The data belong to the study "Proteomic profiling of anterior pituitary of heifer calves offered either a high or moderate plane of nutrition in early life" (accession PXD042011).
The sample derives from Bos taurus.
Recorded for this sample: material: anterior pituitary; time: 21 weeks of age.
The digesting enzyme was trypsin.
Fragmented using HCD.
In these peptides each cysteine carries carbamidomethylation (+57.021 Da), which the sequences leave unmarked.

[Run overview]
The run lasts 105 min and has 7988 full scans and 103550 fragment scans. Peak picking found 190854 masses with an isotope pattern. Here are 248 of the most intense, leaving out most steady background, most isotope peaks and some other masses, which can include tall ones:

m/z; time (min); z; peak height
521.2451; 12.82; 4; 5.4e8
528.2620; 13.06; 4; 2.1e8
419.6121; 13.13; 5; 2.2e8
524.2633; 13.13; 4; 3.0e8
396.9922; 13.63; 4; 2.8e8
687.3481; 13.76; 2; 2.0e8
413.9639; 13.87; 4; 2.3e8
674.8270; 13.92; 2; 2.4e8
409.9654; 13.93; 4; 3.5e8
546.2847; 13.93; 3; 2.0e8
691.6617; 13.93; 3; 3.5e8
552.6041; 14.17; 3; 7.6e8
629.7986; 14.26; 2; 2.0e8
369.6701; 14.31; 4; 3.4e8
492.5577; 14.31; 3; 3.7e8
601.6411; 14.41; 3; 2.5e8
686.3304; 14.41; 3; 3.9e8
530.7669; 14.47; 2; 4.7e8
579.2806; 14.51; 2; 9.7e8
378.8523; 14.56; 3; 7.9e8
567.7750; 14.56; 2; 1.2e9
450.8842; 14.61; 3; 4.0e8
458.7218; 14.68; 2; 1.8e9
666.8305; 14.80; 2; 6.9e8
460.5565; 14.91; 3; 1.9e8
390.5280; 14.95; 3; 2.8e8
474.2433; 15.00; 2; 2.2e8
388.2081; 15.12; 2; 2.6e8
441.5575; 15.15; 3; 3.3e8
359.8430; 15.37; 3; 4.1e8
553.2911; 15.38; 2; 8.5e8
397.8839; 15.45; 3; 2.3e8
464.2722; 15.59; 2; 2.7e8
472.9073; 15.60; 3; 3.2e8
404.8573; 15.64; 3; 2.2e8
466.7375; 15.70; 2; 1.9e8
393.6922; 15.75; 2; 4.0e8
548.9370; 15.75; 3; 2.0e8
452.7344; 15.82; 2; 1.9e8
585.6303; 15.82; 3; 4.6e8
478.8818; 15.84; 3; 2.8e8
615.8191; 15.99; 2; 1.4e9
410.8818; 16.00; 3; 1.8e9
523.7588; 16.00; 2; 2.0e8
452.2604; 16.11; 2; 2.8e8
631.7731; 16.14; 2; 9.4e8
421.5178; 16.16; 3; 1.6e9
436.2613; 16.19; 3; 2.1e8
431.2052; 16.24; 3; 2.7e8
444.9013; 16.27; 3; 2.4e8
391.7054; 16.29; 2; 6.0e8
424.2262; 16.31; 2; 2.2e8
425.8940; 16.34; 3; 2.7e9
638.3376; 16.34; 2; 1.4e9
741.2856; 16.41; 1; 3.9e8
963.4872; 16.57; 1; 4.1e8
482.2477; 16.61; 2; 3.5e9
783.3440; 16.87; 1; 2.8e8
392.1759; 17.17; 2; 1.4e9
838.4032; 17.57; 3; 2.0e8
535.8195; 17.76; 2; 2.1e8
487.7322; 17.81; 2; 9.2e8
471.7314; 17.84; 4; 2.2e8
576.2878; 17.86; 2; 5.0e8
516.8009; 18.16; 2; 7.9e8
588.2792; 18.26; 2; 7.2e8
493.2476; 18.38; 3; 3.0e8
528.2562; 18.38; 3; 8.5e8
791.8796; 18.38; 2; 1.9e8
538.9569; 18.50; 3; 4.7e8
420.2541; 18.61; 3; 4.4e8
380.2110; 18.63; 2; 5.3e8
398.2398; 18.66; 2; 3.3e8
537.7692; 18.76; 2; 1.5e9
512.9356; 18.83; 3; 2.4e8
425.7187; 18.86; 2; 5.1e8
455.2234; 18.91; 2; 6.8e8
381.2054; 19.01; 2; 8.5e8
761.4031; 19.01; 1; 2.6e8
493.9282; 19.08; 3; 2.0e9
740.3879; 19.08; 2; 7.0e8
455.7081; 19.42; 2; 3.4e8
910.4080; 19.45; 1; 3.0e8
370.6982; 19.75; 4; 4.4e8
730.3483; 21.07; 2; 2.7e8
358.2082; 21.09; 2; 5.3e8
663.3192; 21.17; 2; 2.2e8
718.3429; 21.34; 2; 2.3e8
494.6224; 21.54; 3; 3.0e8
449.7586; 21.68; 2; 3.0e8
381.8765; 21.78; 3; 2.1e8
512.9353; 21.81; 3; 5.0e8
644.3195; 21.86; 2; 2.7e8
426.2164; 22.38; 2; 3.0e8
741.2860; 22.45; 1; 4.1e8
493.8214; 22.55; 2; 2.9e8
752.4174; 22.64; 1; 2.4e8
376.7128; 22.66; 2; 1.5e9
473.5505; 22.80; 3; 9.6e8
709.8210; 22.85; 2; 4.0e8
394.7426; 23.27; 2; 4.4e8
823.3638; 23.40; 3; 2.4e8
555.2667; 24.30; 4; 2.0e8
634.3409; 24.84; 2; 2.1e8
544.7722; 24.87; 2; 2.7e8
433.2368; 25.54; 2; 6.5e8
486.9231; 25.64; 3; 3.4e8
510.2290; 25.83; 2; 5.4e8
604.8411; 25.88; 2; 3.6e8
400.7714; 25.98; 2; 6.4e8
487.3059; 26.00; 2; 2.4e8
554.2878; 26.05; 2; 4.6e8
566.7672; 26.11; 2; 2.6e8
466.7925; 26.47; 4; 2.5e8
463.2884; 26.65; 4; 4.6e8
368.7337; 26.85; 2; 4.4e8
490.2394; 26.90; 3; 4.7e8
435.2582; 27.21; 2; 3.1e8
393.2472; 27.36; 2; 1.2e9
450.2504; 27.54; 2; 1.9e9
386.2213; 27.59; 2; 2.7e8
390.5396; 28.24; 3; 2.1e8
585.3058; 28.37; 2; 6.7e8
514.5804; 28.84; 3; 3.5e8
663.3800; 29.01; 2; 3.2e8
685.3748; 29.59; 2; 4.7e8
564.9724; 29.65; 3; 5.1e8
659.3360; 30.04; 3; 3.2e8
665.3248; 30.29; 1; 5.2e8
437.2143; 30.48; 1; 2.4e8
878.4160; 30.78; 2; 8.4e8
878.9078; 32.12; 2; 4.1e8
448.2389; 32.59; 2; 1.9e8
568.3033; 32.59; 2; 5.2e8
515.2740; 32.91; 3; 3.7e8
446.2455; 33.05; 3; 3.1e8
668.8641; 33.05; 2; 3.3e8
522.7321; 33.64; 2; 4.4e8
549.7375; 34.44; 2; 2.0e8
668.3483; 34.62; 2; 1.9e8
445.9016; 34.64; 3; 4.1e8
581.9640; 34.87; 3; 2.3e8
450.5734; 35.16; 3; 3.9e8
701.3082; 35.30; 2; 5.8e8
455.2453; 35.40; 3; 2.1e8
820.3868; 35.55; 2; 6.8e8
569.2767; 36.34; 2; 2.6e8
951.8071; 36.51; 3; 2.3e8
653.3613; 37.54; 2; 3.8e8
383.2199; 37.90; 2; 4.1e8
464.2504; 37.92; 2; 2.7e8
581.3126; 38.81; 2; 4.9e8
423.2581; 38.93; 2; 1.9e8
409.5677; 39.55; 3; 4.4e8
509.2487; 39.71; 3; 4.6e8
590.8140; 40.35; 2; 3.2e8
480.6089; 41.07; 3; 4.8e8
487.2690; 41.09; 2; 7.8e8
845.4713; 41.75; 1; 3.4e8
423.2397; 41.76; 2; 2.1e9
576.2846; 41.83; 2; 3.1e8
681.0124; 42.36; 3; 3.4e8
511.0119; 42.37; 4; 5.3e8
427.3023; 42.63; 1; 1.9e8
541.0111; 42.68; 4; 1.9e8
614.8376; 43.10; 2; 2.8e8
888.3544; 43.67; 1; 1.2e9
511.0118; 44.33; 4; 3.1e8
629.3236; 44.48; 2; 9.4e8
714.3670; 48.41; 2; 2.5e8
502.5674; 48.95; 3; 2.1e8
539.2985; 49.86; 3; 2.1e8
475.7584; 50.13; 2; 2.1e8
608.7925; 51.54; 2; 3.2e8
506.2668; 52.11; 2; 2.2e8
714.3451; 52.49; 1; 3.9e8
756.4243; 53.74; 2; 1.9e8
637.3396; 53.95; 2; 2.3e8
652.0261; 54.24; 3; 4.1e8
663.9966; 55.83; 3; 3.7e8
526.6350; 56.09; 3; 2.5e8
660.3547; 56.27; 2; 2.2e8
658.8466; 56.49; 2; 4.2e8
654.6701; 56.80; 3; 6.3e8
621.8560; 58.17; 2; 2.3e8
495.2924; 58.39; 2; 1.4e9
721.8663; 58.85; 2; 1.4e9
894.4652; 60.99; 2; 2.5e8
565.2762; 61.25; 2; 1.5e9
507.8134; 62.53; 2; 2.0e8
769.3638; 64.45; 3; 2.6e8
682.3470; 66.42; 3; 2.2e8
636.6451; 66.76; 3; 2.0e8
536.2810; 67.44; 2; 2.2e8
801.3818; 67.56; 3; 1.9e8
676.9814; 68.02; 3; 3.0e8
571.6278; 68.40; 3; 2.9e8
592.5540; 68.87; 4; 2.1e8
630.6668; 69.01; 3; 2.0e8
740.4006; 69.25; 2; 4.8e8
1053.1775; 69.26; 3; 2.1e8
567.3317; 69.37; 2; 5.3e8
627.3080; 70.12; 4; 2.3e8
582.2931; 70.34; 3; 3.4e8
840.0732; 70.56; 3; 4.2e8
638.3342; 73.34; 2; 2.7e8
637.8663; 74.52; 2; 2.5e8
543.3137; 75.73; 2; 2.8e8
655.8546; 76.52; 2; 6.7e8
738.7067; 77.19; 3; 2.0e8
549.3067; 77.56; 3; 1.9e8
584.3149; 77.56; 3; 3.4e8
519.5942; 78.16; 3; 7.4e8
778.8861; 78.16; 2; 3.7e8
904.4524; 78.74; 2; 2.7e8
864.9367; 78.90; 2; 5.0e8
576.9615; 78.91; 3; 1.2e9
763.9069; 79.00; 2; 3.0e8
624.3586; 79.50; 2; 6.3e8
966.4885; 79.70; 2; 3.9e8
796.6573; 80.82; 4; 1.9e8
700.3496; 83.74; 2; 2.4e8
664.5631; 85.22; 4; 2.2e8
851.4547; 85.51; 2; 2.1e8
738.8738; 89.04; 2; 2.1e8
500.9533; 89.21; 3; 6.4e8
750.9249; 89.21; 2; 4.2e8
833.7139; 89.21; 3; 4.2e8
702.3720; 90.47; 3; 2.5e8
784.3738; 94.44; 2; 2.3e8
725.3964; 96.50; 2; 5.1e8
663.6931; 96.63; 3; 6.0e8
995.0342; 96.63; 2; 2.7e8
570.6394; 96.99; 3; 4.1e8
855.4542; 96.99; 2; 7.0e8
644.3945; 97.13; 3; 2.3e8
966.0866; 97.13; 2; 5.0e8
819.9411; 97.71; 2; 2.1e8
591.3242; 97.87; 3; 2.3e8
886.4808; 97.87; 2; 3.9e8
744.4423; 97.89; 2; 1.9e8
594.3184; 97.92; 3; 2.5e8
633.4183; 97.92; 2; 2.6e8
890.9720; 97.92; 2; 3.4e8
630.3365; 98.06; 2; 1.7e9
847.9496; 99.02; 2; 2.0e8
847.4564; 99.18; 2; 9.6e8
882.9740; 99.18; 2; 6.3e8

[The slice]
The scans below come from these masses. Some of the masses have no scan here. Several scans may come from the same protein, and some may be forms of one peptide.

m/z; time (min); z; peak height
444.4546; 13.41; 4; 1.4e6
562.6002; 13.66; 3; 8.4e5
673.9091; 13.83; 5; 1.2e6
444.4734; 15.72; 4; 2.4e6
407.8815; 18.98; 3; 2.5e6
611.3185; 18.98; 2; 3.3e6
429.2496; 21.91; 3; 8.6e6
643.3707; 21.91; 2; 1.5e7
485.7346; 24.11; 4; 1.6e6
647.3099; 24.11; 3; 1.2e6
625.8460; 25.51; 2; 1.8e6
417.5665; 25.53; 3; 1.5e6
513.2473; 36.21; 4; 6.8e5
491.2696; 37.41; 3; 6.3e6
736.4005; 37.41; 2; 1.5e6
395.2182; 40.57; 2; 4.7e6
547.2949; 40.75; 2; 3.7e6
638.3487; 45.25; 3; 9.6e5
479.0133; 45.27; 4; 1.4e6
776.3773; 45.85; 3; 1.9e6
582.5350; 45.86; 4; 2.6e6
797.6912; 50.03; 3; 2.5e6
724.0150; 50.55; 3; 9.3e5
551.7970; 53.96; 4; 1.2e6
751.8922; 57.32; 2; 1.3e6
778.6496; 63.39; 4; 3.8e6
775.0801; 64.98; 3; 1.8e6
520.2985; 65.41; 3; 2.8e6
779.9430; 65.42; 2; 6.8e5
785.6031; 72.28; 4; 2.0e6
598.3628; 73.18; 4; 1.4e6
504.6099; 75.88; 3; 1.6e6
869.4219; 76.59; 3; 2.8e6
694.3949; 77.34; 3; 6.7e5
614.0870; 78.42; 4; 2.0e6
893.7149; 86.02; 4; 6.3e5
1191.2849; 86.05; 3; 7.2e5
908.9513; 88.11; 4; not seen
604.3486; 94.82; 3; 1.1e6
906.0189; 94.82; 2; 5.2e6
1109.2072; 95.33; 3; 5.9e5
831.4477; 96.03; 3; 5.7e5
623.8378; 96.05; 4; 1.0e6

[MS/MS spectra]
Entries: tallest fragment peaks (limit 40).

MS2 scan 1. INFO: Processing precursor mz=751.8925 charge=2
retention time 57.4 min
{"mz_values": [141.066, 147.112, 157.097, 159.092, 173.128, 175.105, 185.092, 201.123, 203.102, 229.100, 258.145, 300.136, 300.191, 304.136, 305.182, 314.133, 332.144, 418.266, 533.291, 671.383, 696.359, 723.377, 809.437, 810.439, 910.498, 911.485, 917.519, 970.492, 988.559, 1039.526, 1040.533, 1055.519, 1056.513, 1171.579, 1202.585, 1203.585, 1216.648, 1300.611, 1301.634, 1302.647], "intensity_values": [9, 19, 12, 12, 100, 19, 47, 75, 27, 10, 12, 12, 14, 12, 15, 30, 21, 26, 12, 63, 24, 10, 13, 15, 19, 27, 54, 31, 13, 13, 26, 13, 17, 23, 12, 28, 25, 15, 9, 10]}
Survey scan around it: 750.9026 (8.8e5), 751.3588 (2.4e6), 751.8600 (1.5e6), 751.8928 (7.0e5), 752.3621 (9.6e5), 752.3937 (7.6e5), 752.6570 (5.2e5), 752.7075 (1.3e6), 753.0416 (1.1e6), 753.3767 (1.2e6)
Ions assigned: y8 (917.519), y9 (988.559), y11 (1216.648), b2-H2O (141.066)
ID: ASQPMAPGVFLTQR - 0.60; or other - 0.40

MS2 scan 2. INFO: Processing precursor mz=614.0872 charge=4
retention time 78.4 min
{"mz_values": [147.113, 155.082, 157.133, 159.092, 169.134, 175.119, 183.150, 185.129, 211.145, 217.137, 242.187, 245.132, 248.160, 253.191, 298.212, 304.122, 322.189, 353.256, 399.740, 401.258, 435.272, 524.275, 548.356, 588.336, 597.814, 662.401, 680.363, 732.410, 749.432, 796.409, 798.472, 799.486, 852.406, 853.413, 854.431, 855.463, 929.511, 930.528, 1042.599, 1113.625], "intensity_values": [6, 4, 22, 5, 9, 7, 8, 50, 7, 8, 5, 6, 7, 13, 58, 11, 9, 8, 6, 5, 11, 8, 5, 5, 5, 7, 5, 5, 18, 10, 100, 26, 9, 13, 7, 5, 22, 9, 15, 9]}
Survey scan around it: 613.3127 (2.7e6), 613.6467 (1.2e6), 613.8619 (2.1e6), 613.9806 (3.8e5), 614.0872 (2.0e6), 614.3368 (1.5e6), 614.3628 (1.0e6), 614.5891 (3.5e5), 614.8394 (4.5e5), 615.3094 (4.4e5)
Ions assigned: y1 (175.119), y2 (322.189), y3 (435.272), y4 (548.356), y5 (662.401), y6 (749.432), b10(2+) (597.814), b15(2+) (796.409), y6-NH3 (732.410)
ID: QARPEELRVDPVSGGLSNLLFR - 0.90

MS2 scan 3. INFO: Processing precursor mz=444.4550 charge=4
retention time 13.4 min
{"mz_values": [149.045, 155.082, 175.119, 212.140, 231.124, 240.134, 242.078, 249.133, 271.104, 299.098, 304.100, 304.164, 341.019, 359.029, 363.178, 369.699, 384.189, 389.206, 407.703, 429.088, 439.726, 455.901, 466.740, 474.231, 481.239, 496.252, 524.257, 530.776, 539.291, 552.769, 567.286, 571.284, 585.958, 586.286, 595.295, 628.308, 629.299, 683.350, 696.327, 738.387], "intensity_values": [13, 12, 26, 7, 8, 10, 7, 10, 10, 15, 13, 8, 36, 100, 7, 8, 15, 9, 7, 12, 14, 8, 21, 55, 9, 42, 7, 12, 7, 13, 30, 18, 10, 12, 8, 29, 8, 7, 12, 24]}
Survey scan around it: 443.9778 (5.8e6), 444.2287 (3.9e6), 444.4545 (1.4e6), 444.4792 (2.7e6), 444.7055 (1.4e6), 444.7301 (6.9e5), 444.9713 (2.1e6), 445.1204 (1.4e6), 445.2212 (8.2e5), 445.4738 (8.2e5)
Ions assigned: y1 (175.119), y7(2+) (466.740), y8(2+) (524.257), y9(2+) (552.769), y6-NH3(2+) (407.703), b2-NH3 (249.133), b3-NH3 (363.178)
ID: KHNMCGDTEEERIR - 0.90

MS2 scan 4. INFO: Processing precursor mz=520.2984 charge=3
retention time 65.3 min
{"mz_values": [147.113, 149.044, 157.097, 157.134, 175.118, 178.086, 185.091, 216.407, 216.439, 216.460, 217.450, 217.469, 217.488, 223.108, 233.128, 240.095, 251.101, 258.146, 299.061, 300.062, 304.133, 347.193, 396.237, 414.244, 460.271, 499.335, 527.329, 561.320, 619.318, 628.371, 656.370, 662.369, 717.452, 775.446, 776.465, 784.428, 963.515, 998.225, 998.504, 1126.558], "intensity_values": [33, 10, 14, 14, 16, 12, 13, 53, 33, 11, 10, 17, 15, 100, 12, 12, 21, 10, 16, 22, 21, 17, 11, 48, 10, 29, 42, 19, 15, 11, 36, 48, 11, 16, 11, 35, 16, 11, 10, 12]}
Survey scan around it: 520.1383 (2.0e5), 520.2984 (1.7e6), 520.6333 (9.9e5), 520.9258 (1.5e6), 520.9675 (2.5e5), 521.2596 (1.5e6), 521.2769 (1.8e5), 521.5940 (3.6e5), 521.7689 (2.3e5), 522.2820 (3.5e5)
Ions assigned: y1 (147.113), y3 (347.193), y4 (460.271), y5 (561.320), y6 (662.369), y7 (775.446), b4 (414.244), b5 (527.329), b6 (656.370), b7 (784.428), y2-H2O (258.146), b4-H2O (396.237), a5 (499.335), a6 (628.371)
ID: RGLSIEQLTTLAEK - 0.99

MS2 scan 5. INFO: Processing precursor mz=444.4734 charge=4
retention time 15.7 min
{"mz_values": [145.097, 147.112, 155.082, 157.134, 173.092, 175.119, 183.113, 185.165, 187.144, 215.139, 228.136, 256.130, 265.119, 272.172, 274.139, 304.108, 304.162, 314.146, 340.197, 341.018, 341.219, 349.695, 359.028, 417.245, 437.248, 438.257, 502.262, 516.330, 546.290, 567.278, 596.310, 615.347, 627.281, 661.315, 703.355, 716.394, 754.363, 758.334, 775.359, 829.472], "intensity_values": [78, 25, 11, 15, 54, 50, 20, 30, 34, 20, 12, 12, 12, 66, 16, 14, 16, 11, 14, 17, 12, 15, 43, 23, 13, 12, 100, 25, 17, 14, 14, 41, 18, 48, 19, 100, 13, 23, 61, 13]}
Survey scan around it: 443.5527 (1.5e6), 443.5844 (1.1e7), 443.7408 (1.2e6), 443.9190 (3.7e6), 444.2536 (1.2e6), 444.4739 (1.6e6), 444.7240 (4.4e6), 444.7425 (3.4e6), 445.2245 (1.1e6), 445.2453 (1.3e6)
Ions assigned: y1 (147.112), y5 (567.278), y11(2+) (596.310), y14(2+) (754.363)
ID: IGPDNSGKRPADTGFDK - 0.90

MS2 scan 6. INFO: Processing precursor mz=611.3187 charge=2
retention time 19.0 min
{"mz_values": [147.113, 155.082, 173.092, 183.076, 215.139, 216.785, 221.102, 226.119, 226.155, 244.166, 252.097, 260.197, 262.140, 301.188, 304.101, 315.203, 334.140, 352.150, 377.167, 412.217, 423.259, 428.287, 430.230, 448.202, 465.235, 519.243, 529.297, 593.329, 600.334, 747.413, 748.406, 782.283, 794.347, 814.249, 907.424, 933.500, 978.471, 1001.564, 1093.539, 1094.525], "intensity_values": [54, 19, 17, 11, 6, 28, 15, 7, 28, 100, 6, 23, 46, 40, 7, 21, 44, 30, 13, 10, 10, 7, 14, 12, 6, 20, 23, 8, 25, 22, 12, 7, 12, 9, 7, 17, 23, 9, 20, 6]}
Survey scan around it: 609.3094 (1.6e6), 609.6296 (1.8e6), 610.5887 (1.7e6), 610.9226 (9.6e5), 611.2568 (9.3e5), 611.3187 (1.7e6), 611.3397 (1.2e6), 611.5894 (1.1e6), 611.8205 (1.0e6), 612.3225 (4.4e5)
Ions assigned: y1 (147.113), y2 (244.166), y3 (315.203), y4 (428.287), y9 (933.500), y10 (1093.539), b7 (794.347), b9 (978.471), y2-H2O (226.155), y8-NH3(2+) (430.230)
ID: KCGETAFIAPK - 0.99

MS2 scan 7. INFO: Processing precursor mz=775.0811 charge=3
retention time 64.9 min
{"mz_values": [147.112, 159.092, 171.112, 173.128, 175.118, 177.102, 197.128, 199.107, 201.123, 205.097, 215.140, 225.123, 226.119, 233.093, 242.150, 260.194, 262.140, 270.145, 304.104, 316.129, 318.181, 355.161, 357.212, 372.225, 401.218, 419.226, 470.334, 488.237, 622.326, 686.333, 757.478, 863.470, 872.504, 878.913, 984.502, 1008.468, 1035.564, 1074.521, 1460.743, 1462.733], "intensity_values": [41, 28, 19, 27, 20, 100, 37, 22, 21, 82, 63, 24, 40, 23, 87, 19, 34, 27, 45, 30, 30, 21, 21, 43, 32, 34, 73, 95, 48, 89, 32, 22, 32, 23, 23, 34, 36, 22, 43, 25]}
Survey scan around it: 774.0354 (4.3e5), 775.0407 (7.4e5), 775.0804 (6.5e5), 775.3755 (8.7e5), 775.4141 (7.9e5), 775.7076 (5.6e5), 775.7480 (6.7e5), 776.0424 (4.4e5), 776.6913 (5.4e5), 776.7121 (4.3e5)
Ions assigned: y1 (147.112), y2 (260.194), y4 (470.334), y7 (757.478), y8 (872.504), y9 (1035.564), y13 (1460.743), b2 (242.150), b8 (863.470), b2-NH3 (225.123), internal-PQE (355.161)
ID: LQSQAVHVPQEAYDSSLPLIK - 0.90

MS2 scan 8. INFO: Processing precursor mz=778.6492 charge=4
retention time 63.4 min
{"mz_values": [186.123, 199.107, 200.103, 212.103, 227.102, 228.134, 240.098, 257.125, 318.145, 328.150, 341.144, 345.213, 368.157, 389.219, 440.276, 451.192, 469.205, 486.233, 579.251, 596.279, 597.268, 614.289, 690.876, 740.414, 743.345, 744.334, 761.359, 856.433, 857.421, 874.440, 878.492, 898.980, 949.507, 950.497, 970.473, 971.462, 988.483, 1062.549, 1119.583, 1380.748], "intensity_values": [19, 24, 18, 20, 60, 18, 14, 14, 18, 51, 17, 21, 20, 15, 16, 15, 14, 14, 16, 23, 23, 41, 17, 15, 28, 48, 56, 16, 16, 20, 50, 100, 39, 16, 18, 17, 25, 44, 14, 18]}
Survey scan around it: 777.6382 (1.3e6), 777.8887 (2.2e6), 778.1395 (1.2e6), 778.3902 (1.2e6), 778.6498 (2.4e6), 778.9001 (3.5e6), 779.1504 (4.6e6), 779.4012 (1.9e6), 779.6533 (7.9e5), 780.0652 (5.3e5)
Ions assigned: y3 (440.276), y7 (878.492), y12 (1380.748), y12(2+) (690.876), y13(2+) (740.414), y16(2+) (898.980), y17(2+) (949.507), y19(2+) (1062.549), y20(2+) (1119.583), b2 (257.125), b4 (486.233), b5 (614.289), b6 (761.359), b7 (874.440), b8 (988.483), b2-NH3 (240.098), b3-NH3 (368.157), b4-NH3 (469.205), b5-H2O (596.279), b5-NH3 (597.268), b6-H2O (743.345), b6-NH3 (744.334), b7-H2O (856.433), b7-NH3 (857.421), b8-H2O (970.473), b8-NH3 (971.462), internal-TP (199.107), internal-NP (212.103), internal-PE (227.102), internal-IN (228.134), internal-PGY (318.145), internal-PET (328.150), internal-NPE (341.144), internal-QFI (389.219)
ID: QQQTQFINPETPGYVGFANLPNQVHRK - 0.90

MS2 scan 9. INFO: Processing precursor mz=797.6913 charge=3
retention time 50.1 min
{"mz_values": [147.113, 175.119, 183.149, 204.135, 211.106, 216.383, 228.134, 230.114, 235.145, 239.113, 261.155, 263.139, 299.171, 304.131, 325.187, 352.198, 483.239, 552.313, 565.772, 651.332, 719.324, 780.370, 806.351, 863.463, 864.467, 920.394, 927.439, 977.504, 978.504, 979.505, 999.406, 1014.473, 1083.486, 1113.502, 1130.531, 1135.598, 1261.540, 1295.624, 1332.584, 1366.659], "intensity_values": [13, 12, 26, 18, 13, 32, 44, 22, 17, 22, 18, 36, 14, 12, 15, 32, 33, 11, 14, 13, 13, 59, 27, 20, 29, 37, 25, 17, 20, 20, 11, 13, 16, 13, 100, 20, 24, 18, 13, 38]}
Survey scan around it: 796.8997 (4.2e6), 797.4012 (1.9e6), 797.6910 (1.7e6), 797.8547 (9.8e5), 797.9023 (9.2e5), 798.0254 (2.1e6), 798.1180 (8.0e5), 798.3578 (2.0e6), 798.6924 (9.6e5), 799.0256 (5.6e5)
Ions assigned: y1 (147.113), y2 (261.155), y6 (719.324), y7 (806.351), y8 (920.394), y10 (1130.531), y10(2+) (565.772), b2 (239.113), b3 (352.198), b4 (483.239), b6 (651.332), b7 (780.370), b8 (927.439), b9 (1014.473), b11 (1261.540), y10-NH3 (1113.502), b10-H2O (1083.486), internal-LN (228.134), internal-PLN (325.187)
ID: THIMPAEFSSCPLNSDEDVNK - 0.99

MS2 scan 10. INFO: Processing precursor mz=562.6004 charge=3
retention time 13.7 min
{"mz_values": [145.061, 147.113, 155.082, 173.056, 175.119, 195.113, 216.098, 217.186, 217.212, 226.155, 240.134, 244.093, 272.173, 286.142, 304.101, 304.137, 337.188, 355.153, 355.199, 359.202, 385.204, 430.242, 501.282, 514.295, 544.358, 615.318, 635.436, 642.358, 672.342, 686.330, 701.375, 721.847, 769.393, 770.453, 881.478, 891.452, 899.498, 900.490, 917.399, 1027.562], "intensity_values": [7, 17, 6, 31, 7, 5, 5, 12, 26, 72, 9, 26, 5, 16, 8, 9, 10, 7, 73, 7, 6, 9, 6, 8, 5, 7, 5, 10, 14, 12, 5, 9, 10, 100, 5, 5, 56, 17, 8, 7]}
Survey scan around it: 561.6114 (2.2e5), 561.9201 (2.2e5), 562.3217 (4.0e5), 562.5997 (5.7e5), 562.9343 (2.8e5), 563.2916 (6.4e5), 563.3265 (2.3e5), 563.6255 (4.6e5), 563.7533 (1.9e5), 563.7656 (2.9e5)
Ions assigned: y1 (175.119), y2 (272.173), y3 (359.202), y4 (430.242), y5 (501.282), y7 (615.318), y8 (672.342), y9 (769.393), y9(2+) (385.204), y14(2+) (686.330), y15(2+) (721.847), b2 (173.056), b3 (244.093), b9 (917.399), a2 (145.061), a3 (216.098)
ID: DGAASTREEPGGGAASPR - 0.99

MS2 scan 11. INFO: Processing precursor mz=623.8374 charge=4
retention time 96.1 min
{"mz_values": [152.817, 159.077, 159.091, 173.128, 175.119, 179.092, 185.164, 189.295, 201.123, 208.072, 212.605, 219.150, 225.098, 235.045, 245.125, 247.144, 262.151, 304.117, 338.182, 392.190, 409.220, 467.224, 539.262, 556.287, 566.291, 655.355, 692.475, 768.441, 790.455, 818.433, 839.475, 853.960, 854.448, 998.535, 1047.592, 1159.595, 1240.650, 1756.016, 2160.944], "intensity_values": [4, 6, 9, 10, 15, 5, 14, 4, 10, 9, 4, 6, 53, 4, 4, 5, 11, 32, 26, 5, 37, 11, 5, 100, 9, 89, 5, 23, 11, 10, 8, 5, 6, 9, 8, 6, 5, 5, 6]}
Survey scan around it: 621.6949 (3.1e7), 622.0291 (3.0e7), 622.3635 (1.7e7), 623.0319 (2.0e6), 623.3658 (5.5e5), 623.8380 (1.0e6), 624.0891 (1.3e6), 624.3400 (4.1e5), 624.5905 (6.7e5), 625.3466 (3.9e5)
Ions assigned: y1 (175.119), y2 (262.151), y3 (409.220), y4 (556.287), y5 (655.355), y6 (768.441), y7 (839.475), b2 (225.098), b3 (338.182), b4 (467.224), b5 (566.291), b8 (998.535), y2-NH3 (245.125), y3-NH3 (392.190), y4-NH3 (539.262), b15-H2O(2+) (818.433), b16-NH3(2+) (854.448), internal-AS (159.077), internal-VF-CO (219.150), internal-VF (247.144)
ID: SHIEVYLRPLASEASAIVFFSR - 0.99

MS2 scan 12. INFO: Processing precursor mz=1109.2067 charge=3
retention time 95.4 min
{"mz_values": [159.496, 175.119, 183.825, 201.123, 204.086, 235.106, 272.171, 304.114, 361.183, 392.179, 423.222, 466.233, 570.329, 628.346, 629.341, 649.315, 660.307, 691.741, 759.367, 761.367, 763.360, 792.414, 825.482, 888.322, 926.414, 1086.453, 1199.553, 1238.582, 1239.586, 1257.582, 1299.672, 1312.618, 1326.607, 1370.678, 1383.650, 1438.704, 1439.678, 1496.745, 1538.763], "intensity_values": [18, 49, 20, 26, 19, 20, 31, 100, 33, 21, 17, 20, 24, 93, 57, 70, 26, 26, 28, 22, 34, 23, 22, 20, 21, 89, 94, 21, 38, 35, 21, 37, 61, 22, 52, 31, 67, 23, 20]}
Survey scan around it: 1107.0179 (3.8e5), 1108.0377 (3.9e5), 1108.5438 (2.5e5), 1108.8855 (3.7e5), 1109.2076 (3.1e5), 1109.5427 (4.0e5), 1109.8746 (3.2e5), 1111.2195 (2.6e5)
Ions assigned: y3 (423.222), y5 (649.315), y6 (763.360), y7 (926.414), y8 (1086.453), y9 (1199.553), y10 (1312.618), y11 (1383.650), y12 (1496.745), b7 (825.482), b11 (1299.672)
ID: IRVDVLENQTMDTANELAILCYNPEFEK - 0.90

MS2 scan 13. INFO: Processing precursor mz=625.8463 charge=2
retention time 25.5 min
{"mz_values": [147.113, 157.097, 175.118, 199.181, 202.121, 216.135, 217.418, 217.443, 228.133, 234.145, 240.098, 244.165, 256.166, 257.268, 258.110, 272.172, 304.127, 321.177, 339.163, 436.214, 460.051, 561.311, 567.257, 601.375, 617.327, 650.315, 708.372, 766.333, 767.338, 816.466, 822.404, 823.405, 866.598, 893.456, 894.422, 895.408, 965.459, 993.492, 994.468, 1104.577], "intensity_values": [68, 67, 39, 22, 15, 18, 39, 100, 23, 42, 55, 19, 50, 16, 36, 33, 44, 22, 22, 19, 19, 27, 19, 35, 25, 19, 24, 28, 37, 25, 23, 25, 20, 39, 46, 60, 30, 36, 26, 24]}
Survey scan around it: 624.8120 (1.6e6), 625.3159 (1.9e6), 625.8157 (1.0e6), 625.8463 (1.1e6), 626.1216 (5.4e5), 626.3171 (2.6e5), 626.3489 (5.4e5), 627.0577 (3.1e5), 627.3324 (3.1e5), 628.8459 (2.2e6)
Ions assigned: y1 (147.113), y2 (234.145), y3 (321.177), y6 (650.315), b5 (601.375), b7 (816.466), b10 (1104.577), y2-H2O (216.135), p-NH3(2+) (617.327)
ID: RLAFITNNSSK - 0.99

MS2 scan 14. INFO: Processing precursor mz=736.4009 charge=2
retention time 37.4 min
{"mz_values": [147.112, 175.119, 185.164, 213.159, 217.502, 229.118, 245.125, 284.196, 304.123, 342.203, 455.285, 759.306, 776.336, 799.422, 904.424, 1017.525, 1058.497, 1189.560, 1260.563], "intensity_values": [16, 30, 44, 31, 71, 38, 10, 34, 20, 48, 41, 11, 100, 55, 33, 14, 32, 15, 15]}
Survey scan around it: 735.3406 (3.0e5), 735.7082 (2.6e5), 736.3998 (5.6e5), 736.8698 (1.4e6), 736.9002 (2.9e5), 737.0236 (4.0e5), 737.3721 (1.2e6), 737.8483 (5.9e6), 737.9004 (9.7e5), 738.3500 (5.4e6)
Ions assigned: y1 (175.119), y6 (776.336), y7 (904.424), b2 (229.118), b3 (342.203), b4 (455.285), y6-NH3 (759.306)
ID: VELLLKPESQCR - 0.99

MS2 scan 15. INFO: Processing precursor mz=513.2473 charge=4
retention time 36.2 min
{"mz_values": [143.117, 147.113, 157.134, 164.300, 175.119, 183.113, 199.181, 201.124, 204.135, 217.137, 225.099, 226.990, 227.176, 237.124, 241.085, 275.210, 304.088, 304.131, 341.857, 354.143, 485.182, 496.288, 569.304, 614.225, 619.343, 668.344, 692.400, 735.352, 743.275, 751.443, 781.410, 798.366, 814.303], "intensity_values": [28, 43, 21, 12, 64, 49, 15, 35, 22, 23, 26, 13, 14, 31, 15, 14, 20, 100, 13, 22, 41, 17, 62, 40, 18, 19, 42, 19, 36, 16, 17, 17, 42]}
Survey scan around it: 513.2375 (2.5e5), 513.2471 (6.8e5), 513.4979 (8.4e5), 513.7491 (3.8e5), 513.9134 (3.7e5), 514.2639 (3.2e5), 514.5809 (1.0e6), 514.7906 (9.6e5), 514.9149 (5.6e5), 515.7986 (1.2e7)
Ions assigned: y1 (175.119), y9(2+) (569.304), b2 (225.099), b3 (354.143), b4 (485.182), b5 (614.225), b6 (743.275), b7 (814.303)
ID: HSEMEEAVGTIRDKYER - 0.99

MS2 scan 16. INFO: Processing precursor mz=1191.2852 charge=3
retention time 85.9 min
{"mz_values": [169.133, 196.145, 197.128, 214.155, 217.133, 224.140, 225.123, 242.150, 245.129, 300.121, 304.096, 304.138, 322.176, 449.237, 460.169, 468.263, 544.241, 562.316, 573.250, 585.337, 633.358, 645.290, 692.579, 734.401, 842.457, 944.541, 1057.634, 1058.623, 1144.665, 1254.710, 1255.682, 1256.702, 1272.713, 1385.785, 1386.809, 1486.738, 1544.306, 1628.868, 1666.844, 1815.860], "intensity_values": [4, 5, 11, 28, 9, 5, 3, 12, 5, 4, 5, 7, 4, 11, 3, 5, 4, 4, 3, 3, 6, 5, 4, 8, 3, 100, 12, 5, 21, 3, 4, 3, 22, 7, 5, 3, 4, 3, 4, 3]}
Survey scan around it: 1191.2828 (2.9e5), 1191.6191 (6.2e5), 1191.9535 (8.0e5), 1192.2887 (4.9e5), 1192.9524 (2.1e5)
Ions assigned: y5 (449.237), y5(2+) (225.123), y6 (562.316), y7 (633.358), y8 (734.401), y10 (944.541), y11 (1057.634), y12 (1144.665), y13 (1272.713), y14 (1385.785), y16 (1628.868), b2 (242.150), y13-H2O (1254.710), y13-NH3 (1255.682), y29-NH3(2+) (1486.738), b2-H2O (224.140), b3-NH3 (322.176), b4-H2O (468.263), a2 (214.155), internal-PF-CO (217.133), internal-PF (245.129), internal-PSD (300.121), internal-SENE (460.169), internal-PFPSD (544.241), internal-PFPSDT (645.290)
ID: QIPFPSDTPLKTDSTVSENEIQSIPITAISSGAK - 0.90

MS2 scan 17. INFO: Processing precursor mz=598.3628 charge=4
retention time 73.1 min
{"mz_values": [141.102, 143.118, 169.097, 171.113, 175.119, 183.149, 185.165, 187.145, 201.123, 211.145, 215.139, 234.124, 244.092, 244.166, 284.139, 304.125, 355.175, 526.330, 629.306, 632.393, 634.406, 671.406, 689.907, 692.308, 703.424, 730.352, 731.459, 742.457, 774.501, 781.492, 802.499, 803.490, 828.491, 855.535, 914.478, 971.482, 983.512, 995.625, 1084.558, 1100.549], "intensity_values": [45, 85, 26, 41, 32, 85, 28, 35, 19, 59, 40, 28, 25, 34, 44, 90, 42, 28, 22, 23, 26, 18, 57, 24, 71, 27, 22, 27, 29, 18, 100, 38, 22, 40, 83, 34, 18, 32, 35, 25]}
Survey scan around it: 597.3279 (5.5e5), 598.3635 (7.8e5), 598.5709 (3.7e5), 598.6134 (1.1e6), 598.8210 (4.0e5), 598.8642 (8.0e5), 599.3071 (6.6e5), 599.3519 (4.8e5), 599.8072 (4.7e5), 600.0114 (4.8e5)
Ions assigned: y2 (244.166), y5 (526.330), y8 (781.492), y10 (995.625), y14(2+) (689.907), b2 (169.097), b6 (632.393), b7 (703.424), b8 (802.499), a2 (141.102), a8 (774.501), internal-PRLPAV (634.406)
ID: APPRLPAVPLPSAQTLALAGPKPK - 0.90

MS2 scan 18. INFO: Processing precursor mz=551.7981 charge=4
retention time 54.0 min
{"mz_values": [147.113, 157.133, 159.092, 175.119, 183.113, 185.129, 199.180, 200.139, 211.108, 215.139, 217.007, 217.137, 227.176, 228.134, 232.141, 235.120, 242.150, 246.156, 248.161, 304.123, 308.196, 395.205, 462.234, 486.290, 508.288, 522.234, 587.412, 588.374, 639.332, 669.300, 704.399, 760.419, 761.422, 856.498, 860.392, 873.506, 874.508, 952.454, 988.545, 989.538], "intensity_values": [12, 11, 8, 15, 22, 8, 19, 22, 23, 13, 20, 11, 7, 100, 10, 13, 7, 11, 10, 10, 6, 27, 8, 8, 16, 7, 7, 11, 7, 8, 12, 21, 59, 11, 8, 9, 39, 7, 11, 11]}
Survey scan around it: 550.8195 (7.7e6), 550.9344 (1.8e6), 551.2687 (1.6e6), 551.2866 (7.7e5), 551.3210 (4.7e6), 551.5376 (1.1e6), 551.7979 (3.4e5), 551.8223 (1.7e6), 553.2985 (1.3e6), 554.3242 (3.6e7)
Ions assigned: y1 (175.119), y2 (232.141), y3 (395.205), y4 (508.288), y5 (639.332), y8 (952.454), b2 (227.176), a2 (199.180)
ID: LIHLNKIDPHAPSEMLYGR - 0.90

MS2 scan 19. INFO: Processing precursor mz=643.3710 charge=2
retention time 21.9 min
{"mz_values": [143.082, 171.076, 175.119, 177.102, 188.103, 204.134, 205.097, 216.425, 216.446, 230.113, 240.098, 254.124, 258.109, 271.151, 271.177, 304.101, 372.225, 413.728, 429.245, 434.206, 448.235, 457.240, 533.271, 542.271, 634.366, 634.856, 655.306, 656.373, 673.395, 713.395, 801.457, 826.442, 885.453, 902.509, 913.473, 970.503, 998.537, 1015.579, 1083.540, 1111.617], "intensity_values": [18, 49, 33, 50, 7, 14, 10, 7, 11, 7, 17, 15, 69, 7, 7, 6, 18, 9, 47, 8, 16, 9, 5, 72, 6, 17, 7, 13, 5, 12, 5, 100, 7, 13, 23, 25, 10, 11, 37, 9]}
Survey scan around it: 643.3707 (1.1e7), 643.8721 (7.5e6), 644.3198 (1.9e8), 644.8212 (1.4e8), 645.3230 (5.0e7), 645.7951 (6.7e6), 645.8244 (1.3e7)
Ions assigned: y1 (175.119), y6 (673.395), y7 (801.457), y8 (902.509), y9 (1015.579), b2 (271.151), b8 (885.453), b9 (998.537), b10 (1111.617), y2-NH3 (271.177), y6-NH3 (656.373), b2-NH3 (254.124), p-H2O(2+) (634.366), p-NH3(2+) (634.856)
ID: NRLTQSNAILR - 0.99

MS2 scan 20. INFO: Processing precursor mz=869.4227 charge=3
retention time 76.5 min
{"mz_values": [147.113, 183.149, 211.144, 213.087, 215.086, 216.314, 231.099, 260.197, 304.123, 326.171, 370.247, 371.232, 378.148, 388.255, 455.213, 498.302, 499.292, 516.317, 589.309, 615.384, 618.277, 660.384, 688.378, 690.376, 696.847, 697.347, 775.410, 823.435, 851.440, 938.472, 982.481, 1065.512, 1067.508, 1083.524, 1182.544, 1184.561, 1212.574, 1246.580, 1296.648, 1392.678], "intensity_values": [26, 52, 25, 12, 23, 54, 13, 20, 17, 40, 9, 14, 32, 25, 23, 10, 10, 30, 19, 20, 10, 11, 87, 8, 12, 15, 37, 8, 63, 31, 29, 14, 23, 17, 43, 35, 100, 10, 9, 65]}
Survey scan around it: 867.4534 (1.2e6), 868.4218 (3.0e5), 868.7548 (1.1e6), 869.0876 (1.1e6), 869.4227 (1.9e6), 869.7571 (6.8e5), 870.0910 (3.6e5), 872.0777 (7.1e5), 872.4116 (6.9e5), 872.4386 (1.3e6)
Ions assigned: nothing assigned
ID: unassigned

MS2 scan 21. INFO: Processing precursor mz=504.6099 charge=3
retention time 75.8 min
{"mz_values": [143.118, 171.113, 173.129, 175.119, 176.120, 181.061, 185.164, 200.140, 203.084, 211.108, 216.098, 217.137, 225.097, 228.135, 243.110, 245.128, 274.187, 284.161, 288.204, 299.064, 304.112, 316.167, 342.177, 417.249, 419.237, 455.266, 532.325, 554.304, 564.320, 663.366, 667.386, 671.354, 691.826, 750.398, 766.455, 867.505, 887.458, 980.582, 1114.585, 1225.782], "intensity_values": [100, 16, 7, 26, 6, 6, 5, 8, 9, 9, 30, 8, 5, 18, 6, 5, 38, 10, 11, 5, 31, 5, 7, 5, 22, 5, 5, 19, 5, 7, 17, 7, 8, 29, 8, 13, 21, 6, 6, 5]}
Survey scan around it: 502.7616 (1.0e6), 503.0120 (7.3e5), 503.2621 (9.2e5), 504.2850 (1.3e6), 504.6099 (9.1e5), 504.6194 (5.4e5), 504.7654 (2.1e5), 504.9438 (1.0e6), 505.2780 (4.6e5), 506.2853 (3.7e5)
Ions assigned: y1 (175.119), y3 (419.237), y4 (532.325), y5 (663.366), y6 (750.398), y7 (887.458), y9 (1114.585), y11(2+) (671.354), b2 (171.113), a2 (143.118), internal-VQ-CO (200.140), internal-HS (225.097), internal-VQ (228.135), internal-QN (243.110), internal-PF (245.128), internal-VQN (342.177), y1+i (176.120)
ID: GIVQNLHSMLPFR - 0.99
Likely also present: TNIAMLTVLHEIR (3+, m/z 504.28): b2 (216.098), y2 (288.204), y3 (417.249), y4 (554.304), y5 (667.386), y6 (766.455), y7 (867.505)

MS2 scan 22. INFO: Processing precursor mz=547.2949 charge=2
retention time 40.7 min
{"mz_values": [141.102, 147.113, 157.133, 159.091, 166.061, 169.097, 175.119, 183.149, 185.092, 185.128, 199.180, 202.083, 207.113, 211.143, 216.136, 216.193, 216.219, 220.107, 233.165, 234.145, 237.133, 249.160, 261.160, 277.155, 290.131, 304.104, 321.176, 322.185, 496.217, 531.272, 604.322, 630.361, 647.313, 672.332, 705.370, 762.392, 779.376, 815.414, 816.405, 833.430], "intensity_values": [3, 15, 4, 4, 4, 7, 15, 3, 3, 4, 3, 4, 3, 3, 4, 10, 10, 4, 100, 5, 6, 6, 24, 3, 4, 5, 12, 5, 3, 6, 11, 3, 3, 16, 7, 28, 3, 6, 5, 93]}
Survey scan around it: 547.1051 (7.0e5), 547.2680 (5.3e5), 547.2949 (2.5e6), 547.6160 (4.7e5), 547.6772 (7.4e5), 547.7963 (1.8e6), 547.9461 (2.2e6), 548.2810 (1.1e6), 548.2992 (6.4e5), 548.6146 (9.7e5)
Ions assigned: y1 (175.119), y5 (604.322), y6 (705.370), y7 (762.392), y8 (833.430), b2 (261.160), y8-H2O (815.414), y8-NH3 (816.405), a2 (233.165), internal-IA-CO (157.133), internal-IA (185.128)
ID: FIAGTGCLVR - 0.99

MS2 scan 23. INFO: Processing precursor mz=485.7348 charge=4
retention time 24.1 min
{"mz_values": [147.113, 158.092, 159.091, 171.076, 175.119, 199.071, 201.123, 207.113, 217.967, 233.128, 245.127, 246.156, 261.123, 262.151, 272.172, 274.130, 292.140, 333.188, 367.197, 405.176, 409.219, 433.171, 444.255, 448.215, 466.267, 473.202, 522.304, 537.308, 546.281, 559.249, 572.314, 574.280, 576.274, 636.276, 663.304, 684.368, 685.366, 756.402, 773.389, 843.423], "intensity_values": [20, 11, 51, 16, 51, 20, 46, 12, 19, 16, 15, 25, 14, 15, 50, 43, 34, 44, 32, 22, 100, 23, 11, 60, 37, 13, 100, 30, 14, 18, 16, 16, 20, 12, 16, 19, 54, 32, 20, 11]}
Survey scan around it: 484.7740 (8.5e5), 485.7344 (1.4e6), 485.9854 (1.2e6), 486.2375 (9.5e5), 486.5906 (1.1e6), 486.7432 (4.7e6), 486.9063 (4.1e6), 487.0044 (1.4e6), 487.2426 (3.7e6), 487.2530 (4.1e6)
Ions assigned: y1 (175.119), y2 (262.151), y3 (333.188), y4 (448.215), y5 (576.274), y6 (663.304), b3 (292.140), y1-NH3 (158.092), y2-NH3 (245.127), y5-NH3 (559.249), b3-H2O (274.130), immonium W (159.091)
ID: GPHPGGFRPSTWSQDASR - 0.90
Likely also present: SRVTQSNFAVGYK (3+, m/z 486.26): y1 (147.113), y3 (367.197), b4 (444.255), y4 (466.267), b5 (572.314), y6 (684.368), b7 (773.389)

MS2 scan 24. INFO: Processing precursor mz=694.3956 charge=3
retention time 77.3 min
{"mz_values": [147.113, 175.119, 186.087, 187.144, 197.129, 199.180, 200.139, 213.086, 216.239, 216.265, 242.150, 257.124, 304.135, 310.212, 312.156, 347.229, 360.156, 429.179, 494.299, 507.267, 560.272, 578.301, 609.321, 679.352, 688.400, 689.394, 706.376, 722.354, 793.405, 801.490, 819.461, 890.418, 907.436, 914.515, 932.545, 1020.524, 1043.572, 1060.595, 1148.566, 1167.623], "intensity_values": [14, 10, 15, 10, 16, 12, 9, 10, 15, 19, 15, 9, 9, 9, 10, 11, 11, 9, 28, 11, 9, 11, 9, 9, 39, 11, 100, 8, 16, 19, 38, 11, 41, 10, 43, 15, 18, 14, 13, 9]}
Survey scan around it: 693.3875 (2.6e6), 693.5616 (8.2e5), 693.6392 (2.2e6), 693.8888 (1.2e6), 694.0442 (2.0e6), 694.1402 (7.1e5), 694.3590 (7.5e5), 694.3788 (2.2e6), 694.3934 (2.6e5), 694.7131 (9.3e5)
Ions assigned: y1 (175.119), y6 (688.400), y7 (801.490), b11 (1167.623)
ID: VRPLNSEGSLNLLGLETIR - 0.60; or other - 0.40

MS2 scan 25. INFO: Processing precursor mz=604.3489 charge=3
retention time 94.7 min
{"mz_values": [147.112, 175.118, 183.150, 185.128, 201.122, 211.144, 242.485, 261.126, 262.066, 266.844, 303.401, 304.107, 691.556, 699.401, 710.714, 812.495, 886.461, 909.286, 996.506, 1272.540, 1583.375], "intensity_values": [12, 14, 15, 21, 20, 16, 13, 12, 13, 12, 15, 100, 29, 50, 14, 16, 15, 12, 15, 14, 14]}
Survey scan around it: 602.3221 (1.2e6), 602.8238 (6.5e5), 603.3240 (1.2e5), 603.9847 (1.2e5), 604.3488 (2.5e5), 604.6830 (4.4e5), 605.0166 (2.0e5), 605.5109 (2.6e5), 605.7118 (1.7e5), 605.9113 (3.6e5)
Ions assigned: y1 (147.112), y6 (699.401), b2 (185.128), b9 (886.461)
ID: IAEVGGVPYLLPLVNEK - 0.90

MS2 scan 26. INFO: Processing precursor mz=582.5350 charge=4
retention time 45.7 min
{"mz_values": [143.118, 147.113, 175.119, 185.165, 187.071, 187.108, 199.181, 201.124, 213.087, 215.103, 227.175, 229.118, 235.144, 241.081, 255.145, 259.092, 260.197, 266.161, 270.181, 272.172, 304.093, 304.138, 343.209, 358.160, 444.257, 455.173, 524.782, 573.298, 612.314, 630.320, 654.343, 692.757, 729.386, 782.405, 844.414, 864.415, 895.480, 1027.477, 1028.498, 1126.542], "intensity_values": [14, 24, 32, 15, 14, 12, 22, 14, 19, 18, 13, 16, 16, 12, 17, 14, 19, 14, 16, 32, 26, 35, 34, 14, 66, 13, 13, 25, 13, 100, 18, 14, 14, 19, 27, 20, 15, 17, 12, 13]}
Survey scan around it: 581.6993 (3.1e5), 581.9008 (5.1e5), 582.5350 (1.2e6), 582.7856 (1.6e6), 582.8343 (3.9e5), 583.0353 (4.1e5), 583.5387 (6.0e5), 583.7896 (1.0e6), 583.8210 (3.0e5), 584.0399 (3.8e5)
Ions assigned: y1 (175.119), y2 (272.172), y3 (343.209), y4 (444.257), y5 (573.298), y6 (630.320), y7 (729.386), y8 (844.414), b2 (266.161), b8 (864.415), b9 (1027.477), b10 (1126.542), y2-NH3 (255.145), y6-H2O (612.314), internal-DA (187.071), internal-VD-CO (187.108), internal-SL (201.124), internal-PD (213.087), internal-VD (215.103), internal-VE (229.118), internal-EE-H2O (241.081), internal-EE (259.092), internal-VEE (358.160)
ID: KHPDADSLYVEEVDVGETAPR - 0.99

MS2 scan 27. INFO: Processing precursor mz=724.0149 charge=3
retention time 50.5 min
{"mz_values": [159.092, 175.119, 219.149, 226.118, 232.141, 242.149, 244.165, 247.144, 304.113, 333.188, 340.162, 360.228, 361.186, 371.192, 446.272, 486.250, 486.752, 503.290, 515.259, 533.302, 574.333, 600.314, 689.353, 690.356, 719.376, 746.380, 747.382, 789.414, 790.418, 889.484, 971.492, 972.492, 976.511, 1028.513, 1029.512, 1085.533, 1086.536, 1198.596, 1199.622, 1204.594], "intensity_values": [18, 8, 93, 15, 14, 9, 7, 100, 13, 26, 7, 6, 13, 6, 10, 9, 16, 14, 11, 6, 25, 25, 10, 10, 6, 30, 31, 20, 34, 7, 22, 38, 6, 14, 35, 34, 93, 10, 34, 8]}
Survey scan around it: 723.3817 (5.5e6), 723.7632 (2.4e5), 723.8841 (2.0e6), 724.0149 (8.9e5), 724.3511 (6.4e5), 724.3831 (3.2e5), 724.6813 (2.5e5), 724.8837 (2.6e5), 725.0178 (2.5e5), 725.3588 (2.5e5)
Ions assigned: y5 (533.302), y6 (719.376), y7 (790.418), y8 (889.484), y9 (976.511), immonium W (159.092)
ID: QEQAHDDAIWSVAWGSNKK - 0.90

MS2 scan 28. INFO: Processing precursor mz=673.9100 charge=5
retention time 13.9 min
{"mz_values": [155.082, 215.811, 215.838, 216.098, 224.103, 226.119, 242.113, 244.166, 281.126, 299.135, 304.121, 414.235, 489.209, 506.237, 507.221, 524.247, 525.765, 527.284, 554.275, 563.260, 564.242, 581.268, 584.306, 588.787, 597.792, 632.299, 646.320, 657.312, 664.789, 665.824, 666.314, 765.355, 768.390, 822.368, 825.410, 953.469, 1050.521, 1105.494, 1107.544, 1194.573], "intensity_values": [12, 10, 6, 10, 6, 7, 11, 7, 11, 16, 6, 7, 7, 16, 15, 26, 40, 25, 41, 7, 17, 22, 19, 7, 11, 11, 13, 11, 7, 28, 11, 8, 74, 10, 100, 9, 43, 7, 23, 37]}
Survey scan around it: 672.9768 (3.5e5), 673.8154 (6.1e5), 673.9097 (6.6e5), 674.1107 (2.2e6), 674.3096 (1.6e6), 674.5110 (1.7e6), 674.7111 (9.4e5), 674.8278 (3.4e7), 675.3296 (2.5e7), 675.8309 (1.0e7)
Ions assigned: y6 (632.299), b2 (216.098)
ID: SQGASGSSHGYHPSAHQPHQHGPLYQSESGPR - 0.60; or other - 0.40

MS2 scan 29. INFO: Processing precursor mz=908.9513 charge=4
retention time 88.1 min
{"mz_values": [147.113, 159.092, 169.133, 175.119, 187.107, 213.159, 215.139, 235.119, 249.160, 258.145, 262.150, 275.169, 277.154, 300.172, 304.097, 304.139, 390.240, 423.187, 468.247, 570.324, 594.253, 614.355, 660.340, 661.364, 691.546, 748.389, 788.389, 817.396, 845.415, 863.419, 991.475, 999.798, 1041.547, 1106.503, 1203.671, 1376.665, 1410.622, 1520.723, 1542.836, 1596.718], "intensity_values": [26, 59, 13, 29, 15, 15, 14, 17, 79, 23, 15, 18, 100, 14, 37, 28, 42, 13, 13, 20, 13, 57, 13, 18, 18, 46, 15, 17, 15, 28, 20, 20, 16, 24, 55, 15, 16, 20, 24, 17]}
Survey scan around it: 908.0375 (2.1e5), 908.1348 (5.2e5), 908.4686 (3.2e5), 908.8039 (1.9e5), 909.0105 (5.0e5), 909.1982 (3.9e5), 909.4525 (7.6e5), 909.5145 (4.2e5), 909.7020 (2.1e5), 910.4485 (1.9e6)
Ions assigned: y1 (175.119), y2 (262.150), y6 (661.364), y7 (748.389), y8 (863.419), y9 (991.475), y10 (1106.503), y27(3+) (999.798), b2 (277.154), b3 (390.240), y8-H2O (845.415), b24-H2O(2+) (1376.665), a2 (249.160), internal-VS (187.107), internal-LV (213.159), internal-PH (235.119)
ID: LYLVFPHDSSALSSSFHHLQLFDQDSSNVVSR - 0.90

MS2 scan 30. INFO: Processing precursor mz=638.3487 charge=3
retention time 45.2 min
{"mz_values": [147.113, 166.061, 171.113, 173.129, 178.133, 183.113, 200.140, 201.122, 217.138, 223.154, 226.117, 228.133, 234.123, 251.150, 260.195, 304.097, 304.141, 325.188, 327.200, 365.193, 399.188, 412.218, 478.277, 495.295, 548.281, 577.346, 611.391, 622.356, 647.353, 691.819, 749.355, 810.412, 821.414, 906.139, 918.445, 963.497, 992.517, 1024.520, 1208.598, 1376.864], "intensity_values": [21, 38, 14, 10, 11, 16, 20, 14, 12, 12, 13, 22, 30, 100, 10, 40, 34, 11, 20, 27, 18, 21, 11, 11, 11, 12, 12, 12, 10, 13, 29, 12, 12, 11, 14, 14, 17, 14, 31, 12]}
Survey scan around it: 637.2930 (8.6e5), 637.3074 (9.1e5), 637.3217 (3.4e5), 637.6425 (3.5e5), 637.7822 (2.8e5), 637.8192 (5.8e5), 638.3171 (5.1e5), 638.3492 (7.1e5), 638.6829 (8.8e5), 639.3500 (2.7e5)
Ions assigned: y1 (147.113), y2 (260.195), y4 (548.281), y5 (647.353), y6 (810.412), y8 (1024.520), y10 (1208.598), b2 (251.150), b3 (365.193), b4 (478.277), b5 (577.346), a2 (223.154), internal-NLV (327.200), internal-PSVD (399.188)
ID: LHNLVKPSVDYVCQLK - 0.99

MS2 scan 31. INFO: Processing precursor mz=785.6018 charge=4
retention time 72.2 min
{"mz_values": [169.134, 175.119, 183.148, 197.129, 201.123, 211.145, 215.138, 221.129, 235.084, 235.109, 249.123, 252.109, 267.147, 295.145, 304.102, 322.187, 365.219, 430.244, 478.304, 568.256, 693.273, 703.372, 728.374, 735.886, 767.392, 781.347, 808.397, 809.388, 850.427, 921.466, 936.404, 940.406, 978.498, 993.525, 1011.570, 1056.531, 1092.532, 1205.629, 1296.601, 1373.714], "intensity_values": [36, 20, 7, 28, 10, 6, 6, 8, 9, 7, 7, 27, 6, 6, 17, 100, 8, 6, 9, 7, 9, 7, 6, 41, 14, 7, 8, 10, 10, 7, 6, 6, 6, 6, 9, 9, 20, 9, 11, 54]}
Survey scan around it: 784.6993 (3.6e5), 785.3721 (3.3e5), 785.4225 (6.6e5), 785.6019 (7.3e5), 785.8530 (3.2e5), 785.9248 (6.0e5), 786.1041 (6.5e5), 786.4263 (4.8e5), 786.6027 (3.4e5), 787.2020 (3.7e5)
Ions assigned: y1 (175.119), y2 (322.187), y4 (568.256), y6 (809.388), y10 (1296.601), b2 (252.109), b2-NH3 (235.084)
ID: HNMCGDTEEERIRVDIMENQIMDFR via the M+1 peak - 0.90

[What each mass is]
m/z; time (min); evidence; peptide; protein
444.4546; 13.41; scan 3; KHNMCGDTEEERIR; GSTM3
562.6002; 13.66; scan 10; DGAASTREEPGGGAASPR; TNKS1BP1
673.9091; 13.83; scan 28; SQGASGSSHGYHPSAHQPHQHGPLYQSESGPR (uncertain); THSD4, if the peptide is right
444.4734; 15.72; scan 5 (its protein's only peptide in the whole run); IGPDNSGKRPADTGFDK; Trans-golgi network protein 2 (F6RJ01) (rests on one peptide)
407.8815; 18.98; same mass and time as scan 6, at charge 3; KCGETAFIAPK; PAICS
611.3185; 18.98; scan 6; KCGETAFIAPK; PAICS
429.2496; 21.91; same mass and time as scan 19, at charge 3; NRLTQSNAILR; GSTM3
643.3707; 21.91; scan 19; NRLTQSNAILR; GSTM3
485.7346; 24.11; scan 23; GPHPGGFRPSTWSQDASR; TNKS1BP1
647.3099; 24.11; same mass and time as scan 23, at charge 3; GPHPGGFRPSTWSQDASR; TNKS1BP1
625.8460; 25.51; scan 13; RLAFITNNSSK; PGP
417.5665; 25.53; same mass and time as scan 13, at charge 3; RLAFITNNSSK; PGP
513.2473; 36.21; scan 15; HSEMEEAVGTIRDKYER; CDC42BPB
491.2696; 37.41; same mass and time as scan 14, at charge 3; VELLLKPESQCR; PAICS
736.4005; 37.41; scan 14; VELLLKPESQCR; PAICS
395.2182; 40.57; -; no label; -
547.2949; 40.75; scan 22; FIAGTGCLVR; PGP
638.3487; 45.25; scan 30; LHNLVKPSVDYVCQLK; LANCL1
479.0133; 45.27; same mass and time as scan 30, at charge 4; LHNLVKPSVDYVCQLK; LANCL1
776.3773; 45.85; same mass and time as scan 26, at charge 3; KHPDADSLYVEEVDVGETAPR; AIMP1
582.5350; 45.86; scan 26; KHPDADSLYVEEVDVGETAPR; AIMP1
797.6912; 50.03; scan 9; THIMPAEFSSCPLNSDEDVNK; Ester hydrolase C11orf54 homolog (Q2HJH3)
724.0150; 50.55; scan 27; QEQAHDDAIWSVAWGSNKK; SKIC8
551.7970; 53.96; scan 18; LIHLNKIDPHAPSEMLYGR; LANCL1
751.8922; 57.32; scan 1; ASQPMAPGVFLTQR (uncertain); PHF2, if the peptide is right
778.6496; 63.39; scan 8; QQQTQFINPETPGYVGFANLPNQVHRK; SEPTIN2
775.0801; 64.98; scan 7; LQSQAVHVPQEAYDSSLPLIK; CDC42BPB
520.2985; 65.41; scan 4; RGLSIEQLTTLAEK; STAT3
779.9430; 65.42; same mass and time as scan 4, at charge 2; RGLSIEQLTTLAEK; STAT3
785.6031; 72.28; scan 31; HNMCGDTEEERIRVDIMENQIMDFR via the M+1 peak; GSTM3
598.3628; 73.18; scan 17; APPRLPAVPLPSAQTLALAGPKPK; CDC42BPB
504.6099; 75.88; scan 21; GIVQNLHSMLPFR; CARKL
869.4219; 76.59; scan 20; no label; -
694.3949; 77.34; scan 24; VRPLNSEGSLNLLGLETIR (uncertain); a variant or close relative of CDC42BPB, if the peptide is right
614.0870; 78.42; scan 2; QARPEELRVDPVSGGLSNLLFR; CHKB
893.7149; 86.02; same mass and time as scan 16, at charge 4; QIPFPSDTPLKTDSTVSENEIQSIPITAISSGAK; AIMP1
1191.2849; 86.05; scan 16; QIPFPSDTPLKTDSTVSENEIQSIPITAISSGAK; AIMP1
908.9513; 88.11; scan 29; LYLVFPHDSSALSSSFHHLQLFDQDSSNVVSR; TBC1D17
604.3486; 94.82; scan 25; IAEVGGVPYLLPLVNEK; Ester hydrolase C11orf54 homolog (Q2HJH3)
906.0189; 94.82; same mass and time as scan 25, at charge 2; IAEVGGVPYLLPLVNEK; Ester hydrolase C11orf54 homolog (Q2HJH3)
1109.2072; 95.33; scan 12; IRVDVLENQTMDTANELAILCYNPEFEK; Glutathione S-transferase (F6QEM8)
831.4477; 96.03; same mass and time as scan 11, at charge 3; SHIEVYLRPLASEASAIVFFSR; NAGA
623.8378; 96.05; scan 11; SHIEVYLRPLASEASAIVFFSR; NAGA

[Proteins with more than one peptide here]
- Scans 3, 19 and 31: 3 peptides of Glutathione S-transferase (GSTM3, Q2KIV8). These scans cover residues 72-82 and 87-112 of its 225 residues.
- Scans 6 and 14: 2 peptides of Phosphoribosylaminoimidazole carboxylase (PAICS, F1MN04). These scans cover residues 562-572 and 738-749 of its 907 residues.
- Scans 7, 15 and 17: 3 peptides of Serine/threonine-protein kinase MRCK beta (CDC42BPB, E1BP72). These scans cover residues 748-764, 1002-1025 and 1222-1242 of its 1712 residues. Scan 24 may belong here too.
- Scans 9 and 25: 2 peptides of Ester hydrolase C11orf54 homolog (Q2HJH3). These scans cover residues 59-75 and 216-236 of its 315 residues.
- Scans 10 and 23: 2 peptides of Tankyrase 1 binding protein 1 (TNKS1BP1, A0A3Q1N4H7). These scans cover residues 537-554 and 842-859 of its 1774 residues.
- Scans 13 and 22: 2 peptides of Glycerol-3-phosphate phosphatase (PGP, Q2T9S4). These scans cover residues 62-72 and 211-220 of its 321 residues.
- Scans 16 and 26: 2 peptides of Aminoacyl tRNA synthetase complex interacting multifunctional protein 1 (AIMP1, Q3ZBX5). These scans cover residues 86-119 and 177-197 of its 322 residues.
- Scans 18 and 30: 2 peptides of Glutathione S-transferase LANCL1 (LANCL1, F1MVX2). These scans cover residues 137-155 and 240-255 of its 399 residues.